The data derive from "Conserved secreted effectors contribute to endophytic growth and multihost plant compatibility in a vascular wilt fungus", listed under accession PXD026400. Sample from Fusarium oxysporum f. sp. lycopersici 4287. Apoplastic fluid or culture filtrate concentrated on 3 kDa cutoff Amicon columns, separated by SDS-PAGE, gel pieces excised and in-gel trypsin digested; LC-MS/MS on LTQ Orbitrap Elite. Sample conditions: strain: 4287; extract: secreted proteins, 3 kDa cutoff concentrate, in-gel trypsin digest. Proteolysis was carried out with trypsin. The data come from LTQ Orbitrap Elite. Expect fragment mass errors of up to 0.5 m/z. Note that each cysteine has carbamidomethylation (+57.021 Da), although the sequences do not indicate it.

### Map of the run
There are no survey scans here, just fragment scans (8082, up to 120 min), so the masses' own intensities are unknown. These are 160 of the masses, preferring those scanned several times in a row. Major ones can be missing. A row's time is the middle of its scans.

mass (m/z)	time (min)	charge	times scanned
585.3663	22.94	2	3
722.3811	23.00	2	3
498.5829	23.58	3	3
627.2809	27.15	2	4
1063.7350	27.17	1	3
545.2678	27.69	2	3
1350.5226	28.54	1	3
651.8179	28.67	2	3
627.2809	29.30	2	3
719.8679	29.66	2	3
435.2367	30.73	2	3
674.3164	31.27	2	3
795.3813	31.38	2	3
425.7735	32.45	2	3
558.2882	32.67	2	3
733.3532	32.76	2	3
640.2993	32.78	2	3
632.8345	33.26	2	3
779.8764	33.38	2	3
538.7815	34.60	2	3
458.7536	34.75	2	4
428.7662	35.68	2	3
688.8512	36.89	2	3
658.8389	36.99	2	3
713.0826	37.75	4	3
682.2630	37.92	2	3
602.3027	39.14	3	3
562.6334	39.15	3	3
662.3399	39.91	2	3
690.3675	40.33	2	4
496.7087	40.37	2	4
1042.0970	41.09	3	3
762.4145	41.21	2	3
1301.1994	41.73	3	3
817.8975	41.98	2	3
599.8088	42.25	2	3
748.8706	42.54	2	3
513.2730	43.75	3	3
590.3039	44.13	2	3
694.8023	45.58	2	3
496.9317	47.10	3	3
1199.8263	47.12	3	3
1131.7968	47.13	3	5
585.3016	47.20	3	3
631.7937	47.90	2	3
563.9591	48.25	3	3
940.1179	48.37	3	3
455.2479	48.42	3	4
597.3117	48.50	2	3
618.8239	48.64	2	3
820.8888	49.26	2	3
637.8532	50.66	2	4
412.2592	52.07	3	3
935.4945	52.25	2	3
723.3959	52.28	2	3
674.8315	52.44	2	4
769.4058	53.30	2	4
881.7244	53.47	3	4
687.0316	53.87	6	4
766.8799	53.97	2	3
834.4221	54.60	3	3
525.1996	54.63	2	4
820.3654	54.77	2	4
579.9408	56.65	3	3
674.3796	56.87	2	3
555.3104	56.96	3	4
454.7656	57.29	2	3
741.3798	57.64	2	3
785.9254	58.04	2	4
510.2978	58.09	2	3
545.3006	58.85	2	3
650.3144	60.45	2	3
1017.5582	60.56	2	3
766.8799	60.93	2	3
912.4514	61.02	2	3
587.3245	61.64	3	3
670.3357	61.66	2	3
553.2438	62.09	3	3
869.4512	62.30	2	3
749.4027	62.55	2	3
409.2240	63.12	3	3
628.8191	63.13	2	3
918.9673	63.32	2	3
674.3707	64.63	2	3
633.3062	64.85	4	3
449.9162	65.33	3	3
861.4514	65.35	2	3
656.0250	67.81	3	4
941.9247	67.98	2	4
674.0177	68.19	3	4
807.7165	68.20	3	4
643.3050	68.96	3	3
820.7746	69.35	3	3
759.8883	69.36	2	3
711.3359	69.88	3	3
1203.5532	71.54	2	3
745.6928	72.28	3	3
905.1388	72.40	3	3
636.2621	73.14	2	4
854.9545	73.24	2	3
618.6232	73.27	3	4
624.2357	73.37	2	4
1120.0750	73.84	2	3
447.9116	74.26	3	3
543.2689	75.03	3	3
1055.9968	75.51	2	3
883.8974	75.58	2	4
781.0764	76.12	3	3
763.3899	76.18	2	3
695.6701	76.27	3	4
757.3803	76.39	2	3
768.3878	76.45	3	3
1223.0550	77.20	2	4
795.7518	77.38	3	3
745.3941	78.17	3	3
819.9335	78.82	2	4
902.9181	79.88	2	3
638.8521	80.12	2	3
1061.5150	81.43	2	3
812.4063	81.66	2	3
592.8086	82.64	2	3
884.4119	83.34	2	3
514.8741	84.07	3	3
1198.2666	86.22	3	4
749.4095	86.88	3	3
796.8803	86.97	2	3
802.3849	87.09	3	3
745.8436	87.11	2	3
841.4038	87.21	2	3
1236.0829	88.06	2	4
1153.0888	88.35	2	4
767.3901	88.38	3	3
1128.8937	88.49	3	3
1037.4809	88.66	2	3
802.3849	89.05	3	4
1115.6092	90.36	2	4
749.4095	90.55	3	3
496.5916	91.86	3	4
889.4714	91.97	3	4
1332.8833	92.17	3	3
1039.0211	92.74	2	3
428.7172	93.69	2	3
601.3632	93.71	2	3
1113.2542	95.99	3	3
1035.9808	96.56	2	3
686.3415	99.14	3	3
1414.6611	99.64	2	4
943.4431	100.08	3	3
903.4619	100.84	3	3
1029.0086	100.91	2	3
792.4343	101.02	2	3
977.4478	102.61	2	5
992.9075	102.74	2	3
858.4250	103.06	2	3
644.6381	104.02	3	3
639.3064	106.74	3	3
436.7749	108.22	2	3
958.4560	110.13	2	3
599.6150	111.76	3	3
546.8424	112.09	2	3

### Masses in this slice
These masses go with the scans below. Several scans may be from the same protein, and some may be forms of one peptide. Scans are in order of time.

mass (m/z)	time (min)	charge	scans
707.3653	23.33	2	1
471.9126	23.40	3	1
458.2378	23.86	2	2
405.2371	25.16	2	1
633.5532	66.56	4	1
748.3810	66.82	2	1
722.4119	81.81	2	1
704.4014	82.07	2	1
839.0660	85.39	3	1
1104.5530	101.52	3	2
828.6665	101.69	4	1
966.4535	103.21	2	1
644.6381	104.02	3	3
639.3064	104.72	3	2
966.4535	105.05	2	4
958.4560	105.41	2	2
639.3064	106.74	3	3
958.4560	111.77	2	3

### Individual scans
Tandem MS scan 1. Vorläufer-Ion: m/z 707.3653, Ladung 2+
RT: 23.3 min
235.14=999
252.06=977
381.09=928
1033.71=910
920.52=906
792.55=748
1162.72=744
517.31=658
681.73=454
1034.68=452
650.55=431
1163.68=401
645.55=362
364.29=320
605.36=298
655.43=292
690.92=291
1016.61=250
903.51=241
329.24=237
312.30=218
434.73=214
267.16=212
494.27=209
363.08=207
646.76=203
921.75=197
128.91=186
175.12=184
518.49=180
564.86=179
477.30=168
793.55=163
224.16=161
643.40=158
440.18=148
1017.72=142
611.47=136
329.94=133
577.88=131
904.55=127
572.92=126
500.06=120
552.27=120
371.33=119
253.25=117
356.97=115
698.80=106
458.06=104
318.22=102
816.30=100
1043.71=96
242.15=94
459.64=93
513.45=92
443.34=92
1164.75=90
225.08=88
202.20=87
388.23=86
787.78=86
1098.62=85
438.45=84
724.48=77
Likeliest peptide: NHELQFKTSPGR
Confidence in the match: confident
Source protein: Uncharacterized protein (FOXG_17014, A0A0J9WBF3)
Peak identities: y1 +R = 175.12; y3 +PG = 329.24; y5 +TS = 517.31; y6 +K = 645.55; y7 +F = 792.55; y8 +Q = 920.52; y9 +L = 1033.71; y10 +E = 1162.72; y11(2+) +H = 650.55; b2 +NH = 252.06; b3 +E = 381.09; b4 +L = 494.27; y3-NH3 = 312.30; y8-NH3 = 903.51; y9-NH3 = 1016.61; b2-NH3 = 235.14; b3-H2O = 363.08; b3-NH3 = 364.29; b4-NH3 = 477.30; b5-NH3 = 605.36; a2 = 224.16; y5 iso1 = 518.49; y7 iso1 = 793.55; y8-NH3 iso1 = 904.55; y9-NH3 iso1 = 1017.72; y9 iso1 = 1034.68; y10 iso1 = 1163.68

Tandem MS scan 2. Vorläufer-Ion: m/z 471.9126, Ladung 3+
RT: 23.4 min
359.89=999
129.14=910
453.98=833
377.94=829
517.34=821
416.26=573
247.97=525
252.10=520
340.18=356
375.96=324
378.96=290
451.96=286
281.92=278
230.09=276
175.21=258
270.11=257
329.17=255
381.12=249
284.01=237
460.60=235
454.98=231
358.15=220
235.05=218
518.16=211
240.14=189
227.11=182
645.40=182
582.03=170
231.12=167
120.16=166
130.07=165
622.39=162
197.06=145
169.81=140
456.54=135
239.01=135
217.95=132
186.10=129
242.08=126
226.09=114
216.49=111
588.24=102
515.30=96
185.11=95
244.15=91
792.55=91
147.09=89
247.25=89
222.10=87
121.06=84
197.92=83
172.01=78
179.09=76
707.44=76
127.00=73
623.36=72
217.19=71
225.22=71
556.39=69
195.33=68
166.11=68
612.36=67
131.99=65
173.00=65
The same neutral mass as scan 1, at another charge and at about the same time. Recurring here: that scan's b2, b3, y1, y3, y6 and y7.
Likeliest peptide: NHELQFKTSPGR
Confidence in the match: confident
Source protein: Uncharacterized protein (FOXG_17014, A0A0J9WBF3)
Peak identities: y1 +R = 175.21; y3 +PG = 329.17; y4 +S = 416.26; y6 +KT = 645.40; y7 +F = 792.55; y10(2+) +ELQ = 582.03; b2 +NH = 252.10; b3 +E = 381.12; b4(2+) +L = 247.97; b5 +Q = 622.39; b2-NH3 = 235.05; y5 or y9(2+) = 517.34; imm. F = 120.16; b5 iso1 = 623.36

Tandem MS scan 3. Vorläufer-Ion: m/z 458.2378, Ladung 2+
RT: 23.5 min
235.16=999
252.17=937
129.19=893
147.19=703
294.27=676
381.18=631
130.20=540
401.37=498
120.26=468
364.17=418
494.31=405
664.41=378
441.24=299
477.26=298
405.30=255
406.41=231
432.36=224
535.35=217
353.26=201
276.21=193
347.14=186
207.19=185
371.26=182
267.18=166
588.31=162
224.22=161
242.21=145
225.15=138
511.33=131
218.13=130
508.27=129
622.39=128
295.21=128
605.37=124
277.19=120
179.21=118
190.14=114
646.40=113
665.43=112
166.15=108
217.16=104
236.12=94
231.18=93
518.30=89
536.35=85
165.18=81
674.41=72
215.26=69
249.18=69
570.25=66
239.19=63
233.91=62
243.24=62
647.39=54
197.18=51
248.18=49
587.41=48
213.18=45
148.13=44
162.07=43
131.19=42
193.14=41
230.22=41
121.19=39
Relative to scan 2, this peptide measures about 498.25 Da lighter. Recurring here: that scan's b2, b3 and b5. Shifted by that mass: that scan's y6 to 147.19 (y1 here), y7 to 294.27 (y2 here).
Likeliest peptide: NHELQFK
Confidence in the match: confident
Source protein: Uncharacterized protein (FOXG_17014, A0A0J9WBF3)
Peak identities: y1 +K = 147.19; y2 +F = 294.27; y4 +LQ = 535.35; y5 +E = 664.41; y6(2+) +H = 401.37; b2 +NH = 252.17; b3 +E = 381.18; b4 +L = 494.31; b5 +Q = 622.39; y1-H2O = 129.19; y2-H2O = 276.21; y3-NH3 = 405.30; y4-NH3 = 518.30; y5-H2O = 646.40; b2-NH3 = 235.16; b3-NH3 = 364.17; b4-NH3 = 477.26; b5-NH3 = 605.37; a2 = 224.22; a3 = 353.26; imm. F = 120.26; y4 iso1 = 536.35; y5 iso1 = 665.43

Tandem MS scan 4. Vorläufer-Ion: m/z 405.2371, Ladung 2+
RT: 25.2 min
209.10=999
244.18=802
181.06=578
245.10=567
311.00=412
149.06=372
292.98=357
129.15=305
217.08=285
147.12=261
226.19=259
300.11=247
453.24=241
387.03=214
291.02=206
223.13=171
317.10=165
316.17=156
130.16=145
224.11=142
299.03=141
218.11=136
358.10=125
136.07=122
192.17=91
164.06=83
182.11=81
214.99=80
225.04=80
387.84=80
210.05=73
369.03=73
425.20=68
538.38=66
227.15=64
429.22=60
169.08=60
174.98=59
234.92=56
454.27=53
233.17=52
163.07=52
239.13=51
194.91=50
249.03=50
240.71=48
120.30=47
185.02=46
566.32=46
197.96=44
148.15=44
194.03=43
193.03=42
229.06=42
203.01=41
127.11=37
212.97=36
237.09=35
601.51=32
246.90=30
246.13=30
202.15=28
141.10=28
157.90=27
Likeliest peptide: not identified

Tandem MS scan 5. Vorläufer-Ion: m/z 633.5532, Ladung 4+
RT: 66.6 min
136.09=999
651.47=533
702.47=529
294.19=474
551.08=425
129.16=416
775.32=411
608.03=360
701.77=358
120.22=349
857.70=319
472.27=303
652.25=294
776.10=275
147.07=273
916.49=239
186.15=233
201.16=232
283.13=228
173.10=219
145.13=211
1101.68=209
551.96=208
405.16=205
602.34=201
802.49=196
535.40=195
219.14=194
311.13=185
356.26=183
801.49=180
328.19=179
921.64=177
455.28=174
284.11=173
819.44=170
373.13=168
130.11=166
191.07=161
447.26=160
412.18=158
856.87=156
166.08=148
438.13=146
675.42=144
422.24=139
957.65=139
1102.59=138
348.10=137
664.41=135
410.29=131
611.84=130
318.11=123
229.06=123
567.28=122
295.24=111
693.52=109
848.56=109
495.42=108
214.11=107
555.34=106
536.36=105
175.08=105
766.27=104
Relative to scan 3, this peptide measures about 1615.72 Da heavier. Recurring here: that scan's y1, y2, y4 and y5.
Likeliest peptide: SGNNVM(ox)AEYFTSLGKN(deam)HELQFK
Confidence in the match: probable
Source protein: Uncharacterized protein (FOXG_17014, A0A0J9WBF3)
Peak identities: y1 +K = 147.07; y2 +F = 294.19; y3 +Q = 422.24; y4 +L = 535.40; y5 +E = 664.41; y6 +H = 801.49; y7 +N(deam) = 916.49; y9 +GK = 1101.68; y10(2+) +L = 608.03; y11(2+) +S = 651.47; y12(2+) +T = 701.77; y13(2+) +F = 775.32; y15(2+) +EY = 921.64; b2 +SG = 145.13; b4 +NN = 373.13; b5 +V = 472.27; b8 +M(ox)AE = 819.44; y1-H2O = 129.16; y14(2+) or b16-H2O(2+) = 856.87; imm. F = 120.22; imm. Y = 136.09; y9 iso1 = 1102.59

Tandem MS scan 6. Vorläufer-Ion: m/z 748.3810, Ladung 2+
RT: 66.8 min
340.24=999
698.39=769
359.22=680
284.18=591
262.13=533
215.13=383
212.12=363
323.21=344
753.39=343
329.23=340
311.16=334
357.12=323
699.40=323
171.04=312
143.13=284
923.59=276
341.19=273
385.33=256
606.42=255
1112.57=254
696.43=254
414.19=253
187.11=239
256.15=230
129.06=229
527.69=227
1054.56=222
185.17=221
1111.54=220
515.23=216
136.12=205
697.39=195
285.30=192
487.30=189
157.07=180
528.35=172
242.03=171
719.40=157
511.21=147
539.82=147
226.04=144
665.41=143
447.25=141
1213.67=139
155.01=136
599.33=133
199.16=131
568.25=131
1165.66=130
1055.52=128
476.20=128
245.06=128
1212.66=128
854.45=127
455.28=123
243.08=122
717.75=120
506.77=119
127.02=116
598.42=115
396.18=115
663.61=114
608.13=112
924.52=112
Likeliest peptide: GLITGPSGDPNKPWG
Confidence in the match: confident
Source protein: Uncharacterized protein (FOXG_17014, A0A0J9WBF3)
Peak identities: y2 +WG = 262.13; y3 +P = 359.22; y4 +K = 487.30; y6 +PN = 698.39; y10 = 1054.56; y11 +G = 1111.54; y12 +T = 1212.66; y13(2+) +I = 663.61; b2 +GL = 171.04; b3 +I = 284.18; b4 +T = 385.33; b8-H2O = 665.41; a2 = 143.13; a3 = 256.15; a5 = 414.19; y6 iso1 = 699.40; y10 iso1 = 1055.52

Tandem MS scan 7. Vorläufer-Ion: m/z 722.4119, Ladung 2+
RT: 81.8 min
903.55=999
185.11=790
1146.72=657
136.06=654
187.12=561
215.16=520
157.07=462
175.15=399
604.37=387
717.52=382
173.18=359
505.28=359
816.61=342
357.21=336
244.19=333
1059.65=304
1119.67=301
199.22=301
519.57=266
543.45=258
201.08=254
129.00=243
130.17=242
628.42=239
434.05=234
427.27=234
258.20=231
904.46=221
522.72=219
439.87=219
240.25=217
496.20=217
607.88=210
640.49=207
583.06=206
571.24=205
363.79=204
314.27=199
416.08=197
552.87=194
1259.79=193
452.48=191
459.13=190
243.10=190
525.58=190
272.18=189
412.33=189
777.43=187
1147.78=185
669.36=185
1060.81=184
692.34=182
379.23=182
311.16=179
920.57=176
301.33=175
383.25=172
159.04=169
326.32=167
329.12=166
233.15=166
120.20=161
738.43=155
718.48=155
Likeliest peptide: LALSGVSVLVASGDR
Confidence in the match: confident
Source protein: Peptidase S53 domain-containing protein (FOXG_04542, A0A0J9UP42)
Peak identities: y1 +R = 175.15; y5 = 505.28; y6 +V = 604.37; y7 +L = 717.52; y8 +V = 816.61; y9 +S = 903.55; y9(2+) = 452.48; y11 +GV = 1059.65; y12 +S = 1146.72; y13 +L = 1259.79; b2 +LA = 185.11; b7 = 628.42; y2-H2O = 272.18; a2 or y1-H2O = 157.07; y7 iso1 = 718.48; y9 iso1 = 904.46; y11 iso1 = 1060.81; y12 iso1 = 1147.78

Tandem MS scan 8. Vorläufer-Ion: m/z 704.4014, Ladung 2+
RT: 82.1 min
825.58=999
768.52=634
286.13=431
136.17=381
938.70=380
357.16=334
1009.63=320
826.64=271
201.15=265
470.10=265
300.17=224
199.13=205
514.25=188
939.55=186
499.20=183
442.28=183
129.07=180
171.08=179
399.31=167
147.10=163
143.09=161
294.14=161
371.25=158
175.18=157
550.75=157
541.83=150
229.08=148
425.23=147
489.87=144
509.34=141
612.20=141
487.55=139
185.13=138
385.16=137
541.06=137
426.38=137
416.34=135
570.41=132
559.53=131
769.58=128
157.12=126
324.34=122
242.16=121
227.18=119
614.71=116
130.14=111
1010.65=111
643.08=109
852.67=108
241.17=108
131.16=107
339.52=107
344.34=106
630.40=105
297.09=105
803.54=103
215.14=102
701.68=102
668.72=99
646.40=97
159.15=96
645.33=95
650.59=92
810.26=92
Likeliest peptide: GIDIALGPATGPLGR
Confidence in the match: confident
Source protein: beta-glucosidase (FOXG_02349, A0A0J9UG69)
Peak identities: y1 +R = 175.18; y4 +PLG = 442.28; y5 +G = 499.20; y8 +PAT = 768.52; y9 +G = 825.58; y10 +L = 938.70; y11 +A = 1009.63; b2 +GI = 171.08; b3 +D = 286.13; b4 +I = 399.31; y1-H2O = 157.12; y2-NH3 = 215.14; a2 = 143.09; a4 = 371.25; y10(2+) or b5 = 470.10; y8 iso1 = 769.58; y9 iso1 = 826.64; y10 iso1 = 939.55; y11 iso1 = 1010.65

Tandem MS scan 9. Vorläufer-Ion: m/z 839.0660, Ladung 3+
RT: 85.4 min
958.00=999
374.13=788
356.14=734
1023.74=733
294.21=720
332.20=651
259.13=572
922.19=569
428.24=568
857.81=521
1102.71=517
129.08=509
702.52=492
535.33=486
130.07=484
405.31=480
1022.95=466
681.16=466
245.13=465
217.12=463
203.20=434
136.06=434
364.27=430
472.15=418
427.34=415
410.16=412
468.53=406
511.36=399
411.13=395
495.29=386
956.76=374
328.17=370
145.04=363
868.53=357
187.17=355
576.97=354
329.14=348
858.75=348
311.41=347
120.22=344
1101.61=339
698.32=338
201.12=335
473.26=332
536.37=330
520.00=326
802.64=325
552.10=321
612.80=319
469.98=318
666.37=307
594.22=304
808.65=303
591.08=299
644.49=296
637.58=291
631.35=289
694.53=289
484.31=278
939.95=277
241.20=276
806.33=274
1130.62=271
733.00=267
Relative to scan 5, the neutral mass is about 16.01 Da lighter. Recurring here: that scan's b2, b5, y2 and y9.
Likeliest peptide: SGNNVMAEYFTSLGKNHELQ(deam)FK
Confidence in the match: possible
Other possibilities: SGNNVMAEYFTSLGKN(deam)HELQFK [unlikely]; SGNN(deam)VMAEYFTSLGKNHELQFK [unlikely]
Source protein: Uncharacterized protein (FOXG_17014, A0A0J9WBF3), if the peptide is right
Peak identities (top candidate): y2 +FK = 294.21; y6 = 802.64; y9 +GKN = 1101.61; y12(3+) +TSL = 468.53; y17(2+) = 1022.95; b2 +SG = 145.04; b3 +N = 259.13; b5 +NV = 472.15; b16(2+) = 857.81; y1-H2O = 129.08; b3-H2O = 241.20; imm. F = 120.22; imm. Y = 136.06

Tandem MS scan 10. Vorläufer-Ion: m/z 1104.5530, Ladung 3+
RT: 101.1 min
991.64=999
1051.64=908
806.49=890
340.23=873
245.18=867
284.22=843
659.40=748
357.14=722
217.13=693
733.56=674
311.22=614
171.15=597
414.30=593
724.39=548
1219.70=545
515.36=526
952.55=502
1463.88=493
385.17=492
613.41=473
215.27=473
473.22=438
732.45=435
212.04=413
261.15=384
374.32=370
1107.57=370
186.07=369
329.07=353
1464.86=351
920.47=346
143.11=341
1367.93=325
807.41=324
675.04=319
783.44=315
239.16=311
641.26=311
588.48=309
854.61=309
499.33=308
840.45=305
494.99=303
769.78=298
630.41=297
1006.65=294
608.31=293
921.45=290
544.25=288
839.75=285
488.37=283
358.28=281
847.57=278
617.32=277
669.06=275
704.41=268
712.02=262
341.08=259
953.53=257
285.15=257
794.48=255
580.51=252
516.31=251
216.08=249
Compared with scan 6, this peptide measures about 1815.89 Da heavier. The peaks in common include scan 6's b2, b3 and b4.
Likeliest peptide: GLITGPSGDPNKPWGSANVPFIDANFGNNLNK
Confidence in the match: probable
Source protein: Uncharacterized protein (FOXG_17014, A0A0J9WBF3)
Peak identities: y2 +NK = 261.15; y3 +L = 374.32; y4 +N = 488.37; y6 +GN = 659.40; y7 +F = 806.49; y8 +N = 920.47; y9 +A = 991.64; y11 +ID = 1219.70; y13 +PF = 1463.88; y13(2+) = 732.45; b2 +GL = 171.15; b3 +I = 284.22; b4 +T = 385.17; b7-H2O = 608.31; a2 = 143.11; y7 iso1 = 807.41; y13 iso1 = 1464.86

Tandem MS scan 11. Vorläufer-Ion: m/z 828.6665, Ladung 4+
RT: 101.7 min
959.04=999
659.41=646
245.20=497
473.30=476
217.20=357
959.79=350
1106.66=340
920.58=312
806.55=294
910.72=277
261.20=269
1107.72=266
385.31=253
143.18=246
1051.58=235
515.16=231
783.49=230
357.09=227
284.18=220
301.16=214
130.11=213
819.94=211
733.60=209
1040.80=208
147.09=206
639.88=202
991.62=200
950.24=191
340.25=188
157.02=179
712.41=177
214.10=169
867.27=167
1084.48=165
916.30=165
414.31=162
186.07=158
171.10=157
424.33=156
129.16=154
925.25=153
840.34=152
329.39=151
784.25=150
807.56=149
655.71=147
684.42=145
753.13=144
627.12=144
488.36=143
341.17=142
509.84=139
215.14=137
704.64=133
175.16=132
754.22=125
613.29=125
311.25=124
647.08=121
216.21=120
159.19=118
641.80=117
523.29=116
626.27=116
Same neutral mass as scan 10, in a different charge state. The peaks in common include scan 10's b3, b4, y2, y4, y6, y7, y8 and y9.
Likeliest peptide: GLITGPSGDPNKPWGSANVPFIDANFGNNLNK
Confidence in the match: probable
Source protein: Uncharacterized protein (FOXG_17014, A0A0J9WBF3)
Peak identities: y1 +K = 147.09; y2 +N = 261.20; y4 +NL = 488.36; y6 +GN = 659.41; y7 +F = 806.55; y8 +N = 920.58; y9 +A = 991.62; y10 +D = 1106.66; b2 +GL = 171.10; b3 +I = 284.18; b4 +T = 385.31; b7 +GPS = 626.27; y1-H2O = 129.16; y1-NH3 = 130.11; b5-H2O = 424.33; a2 = 143.18; b19(2+) or y26(3+) = 925.25; imm. W = 159.19; y7 iso1 = 807.56; y10 iso1 = 1107.72

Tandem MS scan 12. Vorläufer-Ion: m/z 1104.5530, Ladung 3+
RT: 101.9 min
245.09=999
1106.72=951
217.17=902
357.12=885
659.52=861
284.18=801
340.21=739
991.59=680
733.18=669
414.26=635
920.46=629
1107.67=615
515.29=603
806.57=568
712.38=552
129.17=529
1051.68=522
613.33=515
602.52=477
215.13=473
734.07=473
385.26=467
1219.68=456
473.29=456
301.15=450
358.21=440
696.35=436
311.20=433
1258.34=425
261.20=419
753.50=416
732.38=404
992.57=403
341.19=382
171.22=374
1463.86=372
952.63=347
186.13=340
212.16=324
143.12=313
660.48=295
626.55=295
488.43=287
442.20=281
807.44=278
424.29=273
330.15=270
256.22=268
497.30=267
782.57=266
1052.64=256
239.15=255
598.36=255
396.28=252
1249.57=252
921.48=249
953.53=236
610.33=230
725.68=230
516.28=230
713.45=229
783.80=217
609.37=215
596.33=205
The same precursor as scan 10. Recurring here: scan 10's y2, y4, y6, y7, y8, y9, y11 and y13.
Likeliest peptide: GLITGPSGDPNKPWGSANVPFIDANFGNNLNK
Confidence in the match: confident
Source protein: Uncharacterized protein (FOXG_17014, A0A0J9WBF3)
Peak identities: y2 +NK = 261.20; y4 +NL = 488.43; y5 +N = 602.52; y6 +G = 659.52; y6(2+) = 330.15; y7 +F = 806.57; y8 +N = 920.46; y9 +A = 991.59; y10 +D = 1106.72; y11 +I = 1219.68; y11(2+) = 610.33; y13 +PF = 1463.86; b2 +GL = 171.22; b3 +I = 284.18; b4 +T = 385.26; b5 +G = 442.20; b7 +PS = 626.55; y1-H2O = 129.17; b5-H2O = 424.29; a2 = 143.12; a3 = 256.22; a7 = 598.36; y6 iso1 = 660.48; y7 iso1 = 807.44; y8 iso1 = 921.48; y9 iso1 = 992.57; y10 iso1 = 1107.67

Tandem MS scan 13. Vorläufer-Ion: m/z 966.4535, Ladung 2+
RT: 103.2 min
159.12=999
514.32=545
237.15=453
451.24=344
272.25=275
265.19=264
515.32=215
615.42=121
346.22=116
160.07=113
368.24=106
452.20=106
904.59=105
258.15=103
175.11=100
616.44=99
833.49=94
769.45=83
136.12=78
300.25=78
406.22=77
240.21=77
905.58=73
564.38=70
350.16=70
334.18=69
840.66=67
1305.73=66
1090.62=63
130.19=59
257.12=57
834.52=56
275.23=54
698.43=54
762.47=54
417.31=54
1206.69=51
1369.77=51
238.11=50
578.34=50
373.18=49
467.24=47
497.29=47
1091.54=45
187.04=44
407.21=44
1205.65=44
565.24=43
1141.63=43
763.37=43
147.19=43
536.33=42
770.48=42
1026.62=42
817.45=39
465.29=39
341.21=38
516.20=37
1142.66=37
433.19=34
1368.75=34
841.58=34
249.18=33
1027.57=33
Likeliest peptide: TYWIYDWAAM(ox)TPAAQK
Confidence in the match: confident
Source protein: Uncharacterized protein (FOXG_17014, A0A0J9WBF3)
Peak identities: y1 +K = 147.19; y2 +Q = 275.23; y3 +A = 346.22; y4 +A = 417.31; y5 +P = 514.32; y6 +T = 615.42; y7 +M(ox) = 762.47; y8 +A = 833.49; y9 +A = 904.59; y10 +W = 1090.62; y11 +D = 1205.65; y12 +Y = 1368.75; b2 +TY = 265.19; b3 +W = 451.24; b4 +I = 564.38; y1-NH3 = 130.19; y2-NH3 = 258.15; y5-NH3 = 497.29; b3-H2O = 433.19; a2 = 237.15; a4 = 536.33; imm. Y = 136.12; imm. W = 159.12; b3 iso1 = 452.20; y5 iso1 = 515.32; y9 iso1 = 905.58; y10 iso1 = 1091.54

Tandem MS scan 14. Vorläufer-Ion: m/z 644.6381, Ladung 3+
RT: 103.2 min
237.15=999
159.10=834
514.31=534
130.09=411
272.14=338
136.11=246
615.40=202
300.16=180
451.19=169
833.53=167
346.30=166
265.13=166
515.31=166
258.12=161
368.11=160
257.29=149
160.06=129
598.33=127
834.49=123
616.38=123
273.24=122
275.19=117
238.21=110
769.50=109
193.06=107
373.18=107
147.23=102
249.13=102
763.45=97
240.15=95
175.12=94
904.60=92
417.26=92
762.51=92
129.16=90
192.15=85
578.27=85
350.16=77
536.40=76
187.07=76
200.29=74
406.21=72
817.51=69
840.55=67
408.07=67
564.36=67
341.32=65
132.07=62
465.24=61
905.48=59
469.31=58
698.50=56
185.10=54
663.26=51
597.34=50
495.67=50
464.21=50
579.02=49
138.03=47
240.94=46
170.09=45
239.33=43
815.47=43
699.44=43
Same neutral mass as scan 13, in a different charge state and at about the same time. Shared peaks include that scan's y2, y3, y4, y5, y6, y7, y8 and y9.
Likeliest peptide: TYWIYDWAAM(ox)TPAAQK
Confidence in the match: confident
Source protein: Uncharacterized protein (FOXG_17014, A0A0J9WBF3)
Peak identities: y1 +K = 147.23; y2 +Q = 275.19; y3 +A = 346.30; y4 +A = 417.26; y5 +P = 514.31; y6 +T = 615.40; y7 +M(ox) = 762.51; y8 +A = 833.53; y9 +A = 904.60; b2 +TY = 265.13; b3 +W = 451.19; b4 +I = 564.36; y1-H2O = 129.16; y1-NH3 = 130.09; y2-NH3 = 258.12; y6-H2O = 597.34; y6-NH3 = 598.33; y8-H2O = 815.47; a2 = 237.15; imm. Y = 136.11; imm. W = 159.10; y5 iso1 = 515.31; y9 iso1 = 905.48

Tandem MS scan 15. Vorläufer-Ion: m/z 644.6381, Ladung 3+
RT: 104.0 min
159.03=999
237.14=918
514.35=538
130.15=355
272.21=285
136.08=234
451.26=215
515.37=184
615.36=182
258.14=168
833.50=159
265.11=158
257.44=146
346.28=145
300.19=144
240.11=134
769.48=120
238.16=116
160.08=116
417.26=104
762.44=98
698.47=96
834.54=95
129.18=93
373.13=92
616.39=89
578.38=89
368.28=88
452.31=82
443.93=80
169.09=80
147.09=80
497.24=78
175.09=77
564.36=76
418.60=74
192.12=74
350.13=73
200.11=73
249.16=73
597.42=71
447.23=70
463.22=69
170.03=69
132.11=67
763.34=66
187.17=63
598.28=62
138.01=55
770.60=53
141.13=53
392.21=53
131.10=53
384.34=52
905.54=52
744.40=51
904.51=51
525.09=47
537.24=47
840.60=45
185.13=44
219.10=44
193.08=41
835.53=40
Same precursor as scan 14. Recurring here: scan 14's y1, y3, y4, y5, y6, y7, y8 and y9.
Likeliest peptide: TYWIYDWAAM(ox)TPAAQK
Confidence in the match: confident
Source protein: Uncharacterized protein (FOXG_17014, A0A0J9WBF3)
Peak identities: y1 +K = 147.09; y3 +AQ = 346.28; y4 +A = 417.26; y5 +P = 514.35; y6 +T = 615.36; y7 +M(ox) = 762.44; y8 +A = 833.50; y9 +A = 904.51; b2 +TY = 265.11; b3 +W = 451.26; b4 +I = 564.36; y1-H2O = 129.18; y1-NH3 = 130.15; y6-H2O = 597.42; y7-H2O = 744.40; y9-H2O(2+) = 443.93; a2 = 237.14; y2-NH3 or y5(2+) = 258.14; imm. Y = 136.08; imm. W = 159.03; b3 iso1 = 452.31; y5 iso1 = 515.37; y6 iso1 = 616.39

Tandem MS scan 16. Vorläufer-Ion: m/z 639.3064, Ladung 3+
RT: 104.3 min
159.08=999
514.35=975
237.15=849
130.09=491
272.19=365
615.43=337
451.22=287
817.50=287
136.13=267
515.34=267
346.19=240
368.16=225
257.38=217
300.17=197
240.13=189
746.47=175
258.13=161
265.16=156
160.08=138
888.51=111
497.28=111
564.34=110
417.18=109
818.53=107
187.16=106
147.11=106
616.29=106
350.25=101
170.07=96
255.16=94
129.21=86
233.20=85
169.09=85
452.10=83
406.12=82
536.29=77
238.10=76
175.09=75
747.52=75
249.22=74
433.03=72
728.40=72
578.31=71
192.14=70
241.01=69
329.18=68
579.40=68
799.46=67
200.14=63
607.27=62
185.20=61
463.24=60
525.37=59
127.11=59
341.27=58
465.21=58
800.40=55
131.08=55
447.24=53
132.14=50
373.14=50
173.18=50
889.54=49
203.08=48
Against scan 13, this peptide measures about 16.00 Da lighter. Recurring here: scan 13's b2, b3, b4, y1, y3, y4, y5 and y6. Shifted by that mass: scan 13's y7 to 746.47, y8 to 817.50, y9 to 888.51.
Likeliest peptide: TYWIYDWAAMTPAAQK
Confidence in the match: confident
Source protein: Uncharacterized protein (FOXG_17014, A0A0J9WBF3)
Peak identities: y1 +K = 147.11; y3 +AQ = 346.19; y4 +A = 417.18; y5 +P = 514.35; y6 +T = 615.43; y7 +M = 746.47; y8 +A = 817.50; y9 +A = 888.51; b2 +TY = 265.16; b3 +W = 451.22; b4 +I = 564.34; y1-NH3 = 130.09; y3-NH3 = 329.18; y5-NH3 = 497.28; y7-H2O = 728.40; y8-H2O = 799.46; a2 = 237.15; a4 = 536.29; imm. Y = 136.13; imm. W = 159.08; b3 iso1 = 452.10; y5 iso1 = 515.34; y6 iso1 = 616.29; y7 iso1 = 747.52; y8 iso1 = 818.53; y9 iso1 = 889.54

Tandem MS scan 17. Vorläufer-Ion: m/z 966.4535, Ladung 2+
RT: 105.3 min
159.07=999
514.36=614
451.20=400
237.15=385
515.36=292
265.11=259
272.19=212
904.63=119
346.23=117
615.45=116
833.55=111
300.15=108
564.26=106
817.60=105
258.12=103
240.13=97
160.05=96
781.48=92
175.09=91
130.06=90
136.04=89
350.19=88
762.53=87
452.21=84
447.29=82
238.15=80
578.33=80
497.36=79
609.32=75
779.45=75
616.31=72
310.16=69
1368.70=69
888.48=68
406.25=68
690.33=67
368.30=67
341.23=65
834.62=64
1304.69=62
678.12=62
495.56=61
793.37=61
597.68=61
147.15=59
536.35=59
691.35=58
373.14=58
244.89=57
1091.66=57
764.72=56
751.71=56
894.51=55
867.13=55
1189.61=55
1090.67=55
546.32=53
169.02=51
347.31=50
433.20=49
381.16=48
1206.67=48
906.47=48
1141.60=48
The same precursor as scan 13, but 2 min later. Recurring here: scan 13's y3, y5, y6, y7, y8, y9, y10 and y12.
Likeliest peptide: TYWIYDWAAM(ox)TPAAQK
Confidence in the match: confident
Source protein: Uncharacterized protein (FOXG_17014, A0A0J9WBF3)
Peak identities: y1 +K = 147.15; y3 +AQ = 346.23; y5 +PA = 514.36; y6 +T = 615.45; y7 +M(ox) = 762.53; y8 +A = 833.55; y9 +A = 904.63; y10 +W = 1090.67; y12 +YD = 1368.70; b2 +TY = 265.11; b3 +W = 451.20; b4 +I = 564.26; y1-NH3 = 130.06; y2-NH3 = 258.12; y5-NH3 = 497.36; b3-H2O = 433.20; b4-H2O = 546.32; a2 = 237.15; a4 = 536.35; imm. Y = 136.04; imm. W = 159.07; b3 iso1 = 452.21

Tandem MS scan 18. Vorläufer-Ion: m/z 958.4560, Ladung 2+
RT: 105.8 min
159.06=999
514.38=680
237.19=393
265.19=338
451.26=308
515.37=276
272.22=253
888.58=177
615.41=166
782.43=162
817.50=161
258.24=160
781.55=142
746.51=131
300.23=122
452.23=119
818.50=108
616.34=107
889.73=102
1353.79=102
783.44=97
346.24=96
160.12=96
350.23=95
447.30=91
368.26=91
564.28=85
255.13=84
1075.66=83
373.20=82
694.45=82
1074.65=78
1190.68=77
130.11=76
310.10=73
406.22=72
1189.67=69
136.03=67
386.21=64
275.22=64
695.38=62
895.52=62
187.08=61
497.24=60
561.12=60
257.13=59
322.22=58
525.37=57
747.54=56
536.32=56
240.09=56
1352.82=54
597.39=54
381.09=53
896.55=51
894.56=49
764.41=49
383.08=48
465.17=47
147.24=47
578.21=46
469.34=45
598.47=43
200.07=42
Same neutral mass as scan 16, at another charge. Recurring here: scan 16's b4, y1, y3, y5, y6, y7, y8 and y9.
Likeliest peptide: TYWIYDWAAMTPAAQK
Confidence in the match: confident
Source protein: Uncharacterized protein (FOXG_17014, A0A0J9WBF3)
Peak identities: y1 +K = 147.24; y2 +Q = 275.22; y3 +A = 346.24; y5 +PA = 514.38; y6 +T = 615.41; y7 +M = 746.51; y8 +A = 817.50; y9 +A = 888.58; y10 +W = 1074.65; y11 +D = 1189.67; y12 +Y = 1352.82; b2 +TY = 265.19; b3 +W = 451.26; b4 +I = 564.28; y1-NH3 = 130.11; y2-H2O = 257.13; y2-NH3 = 258.24; y5-NH3 = 497.24; y6-H2O = 597.39; a2 = 237.19; a4 = 536.32; imm. Y = 136.03; imm. W = 159.06; b3 iso1 = 452.23; y5 iso1 = 515.37; y7 iso1 = 747.54; y8 iso1 = 818.50; y9 iso1 = 889.73

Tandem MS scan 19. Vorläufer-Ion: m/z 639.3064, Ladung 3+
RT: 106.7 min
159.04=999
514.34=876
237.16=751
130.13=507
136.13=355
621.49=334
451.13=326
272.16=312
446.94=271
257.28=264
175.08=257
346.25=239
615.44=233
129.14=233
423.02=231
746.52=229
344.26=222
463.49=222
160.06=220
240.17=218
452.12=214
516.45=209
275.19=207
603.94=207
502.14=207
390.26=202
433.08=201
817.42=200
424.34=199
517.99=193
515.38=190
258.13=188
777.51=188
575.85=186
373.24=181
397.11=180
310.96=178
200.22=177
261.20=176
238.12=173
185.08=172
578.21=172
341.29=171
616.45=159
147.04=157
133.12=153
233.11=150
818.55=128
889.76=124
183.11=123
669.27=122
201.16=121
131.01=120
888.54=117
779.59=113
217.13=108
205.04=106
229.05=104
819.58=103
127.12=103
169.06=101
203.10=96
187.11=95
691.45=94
The same precursor as scan 16, but 2 min later. Recurring here: scan 16's b3, y1, y3, y5, y6, y7, y8 and y9.
Likeliest peptide: TYWIYDWAAMTPAAQK
Confidence in the match: confident
Source protein: Uncharacterized protein (FOXG_17014, A0A0J9WBF3)
Peak identities: y1 +K = 147.04; y2 +Q = 275.19; y3 +A = 346.25; y5 +PA = 514.34; y6 +T = 615.44; y7 +M = 746.52; y8 +A = 817.42; y9 +A = 888.54; b3 +TYW = 451.13; y1-H2O = 129.14; y1-NH3 = 130.13; a2 = 237.16; imm. Y = 136.13; imm. W = 159.04; y5 iso1 = 515.38; y8 iso1 = 818.55

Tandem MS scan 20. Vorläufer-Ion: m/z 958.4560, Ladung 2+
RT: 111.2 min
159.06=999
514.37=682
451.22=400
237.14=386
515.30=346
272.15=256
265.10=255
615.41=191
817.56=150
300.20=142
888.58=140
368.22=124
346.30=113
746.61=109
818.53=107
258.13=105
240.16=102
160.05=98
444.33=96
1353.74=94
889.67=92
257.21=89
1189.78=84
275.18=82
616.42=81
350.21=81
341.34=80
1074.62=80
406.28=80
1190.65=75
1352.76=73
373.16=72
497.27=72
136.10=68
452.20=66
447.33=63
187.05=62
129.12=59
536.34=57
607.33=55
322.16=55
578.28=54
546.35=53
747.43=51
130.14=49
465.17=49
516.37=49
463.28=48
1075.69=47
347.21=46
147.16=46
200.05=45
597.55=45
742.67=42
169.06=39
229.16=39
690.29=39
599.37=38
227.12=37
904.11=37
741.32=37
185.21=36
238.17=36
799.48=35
Same precursor as scan 18, but 5 min later. The peaks in common include scan 18's y5, y6, y7, y8, y9, y10, y11 and y12.
Likeliest peptide: TYWIYDWAAMTPAAQK
Confidence in the match: confident
Source protein: Uncharacterized protein (FOXG_17014, A0A0J9WBF3)
Peak identities: y1 +K = 147.16; y2 +Q = 275.18; y3 +A = 346.30; y5 +PA = 514.37; y6 +T = 615.41; y7 +M = 746.61; y8 +A = 817.56; y9 +A = 888.58; y10 +W = 1074.62; y11 +D = 1189.78; y12 +Y = 1352.76; b2 +TY = 265.10; b3 +W = 451.22; y1-H2O = 129.12; y2-H2O = 257.21; y2-NH3 = 258.13; y5-NH3 = 497.27; y6-H2O = 597.55; y8-H2O = 799.48; b4-H2O = 546.35; a2 = 237.14; a4 = 536.34; imm. Y = 136.10; imm. W = 159.06; b3 iso1 = 452.20; y6 iso1 = 616.42; y7 iso1 = 747.43; y9 iso1 = 889.67; y10 iso1 = 1075.69; y11 iso1 = 1190.65

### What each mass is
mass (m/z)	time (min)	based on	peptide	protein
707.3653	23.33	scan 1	NHELQFKTSPGR	Uncharacterized protein (A0A0J9WBF3)
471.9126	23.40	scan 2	NHELQFKTSPGR	Uncharacterized protein (A0A0J9WBF3)
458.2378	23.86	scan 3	NHELQFK	Uncharacterized protein (A0A0J9WBF3)
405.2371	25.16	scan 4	unknown	-
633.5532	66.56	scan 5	SGNNVM(ox)AEYFTSLGKN(deam)HELQFK	Uncharacterized protein (A0A0J9WBF3)
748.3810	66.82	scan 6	GLITGPSGDPNKPWG	Uncharacterized protein (A0A0J9WBF3)
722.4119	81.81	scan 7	LALSGVSVLVASGDR	Peptidase S53 domain-containing protein (A0A0J9UP42)
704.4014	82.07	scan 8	GIDIALGPATGPLGR	beta-glucosidase (A0A0J9UG69)
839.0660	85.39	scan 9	SGNNVMAEYFTSLGKNHELQ(deam)FK (uncertain)	Uncharacterized protein (A0A0J9WBF3), if the peptide is right
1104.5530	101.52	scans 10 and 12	GLITGPSGDPNKPWGSANVPFIDANFGNNLNK	Uncharacterized protein (A0A0J9WBF3)
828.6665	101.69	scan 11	GLITGPSGDPNKPWGSANVPFIDANFGNNLNK	Uncharacterized protein (A0A0J9WBF3)
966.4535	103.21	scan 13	TYWIYDWAAM(ox)TPAAQK	Uncharacterized protein (A0A0J9WBF3)
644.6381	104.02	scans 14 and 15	TYWIYDWAAM(ox)TPAAQK	Uncharacterized protein (A0A0J9WBF3)
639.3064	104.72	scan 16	TYWIYDWAAMTPAAQK	Uncharacterized protein (A0A0J9WBF3)
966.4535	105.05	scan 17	TYWIYDWAAM(ox)TPAAQK	Uncharacterized protein (A0A0J9WBF3)
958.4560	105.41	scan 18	TYWIYDWAAMTPAAQK	Uncharacterized protein (A0A0J9WBF3)
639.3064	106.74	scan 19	TYWIYDWAAMTPAAQK	Uncharacterized protein (A0A0J9WBF3)
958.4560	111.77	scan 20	TYWIYDWAAMTPAAQK	Uncharacterized protein (A0A0J9WBF3)

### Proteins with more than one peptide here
- Scans 1, 2, 3, 5, 6, 10, 11, 12, 13, 14, 15, 16, 17, 18, 19 and 20: 6 peptides of Uncharacterized protein (FOXG_17014, A0A0J9WBF3). These scans cover residues 176-250 of its 253 residues. Scan 9 may belong here too.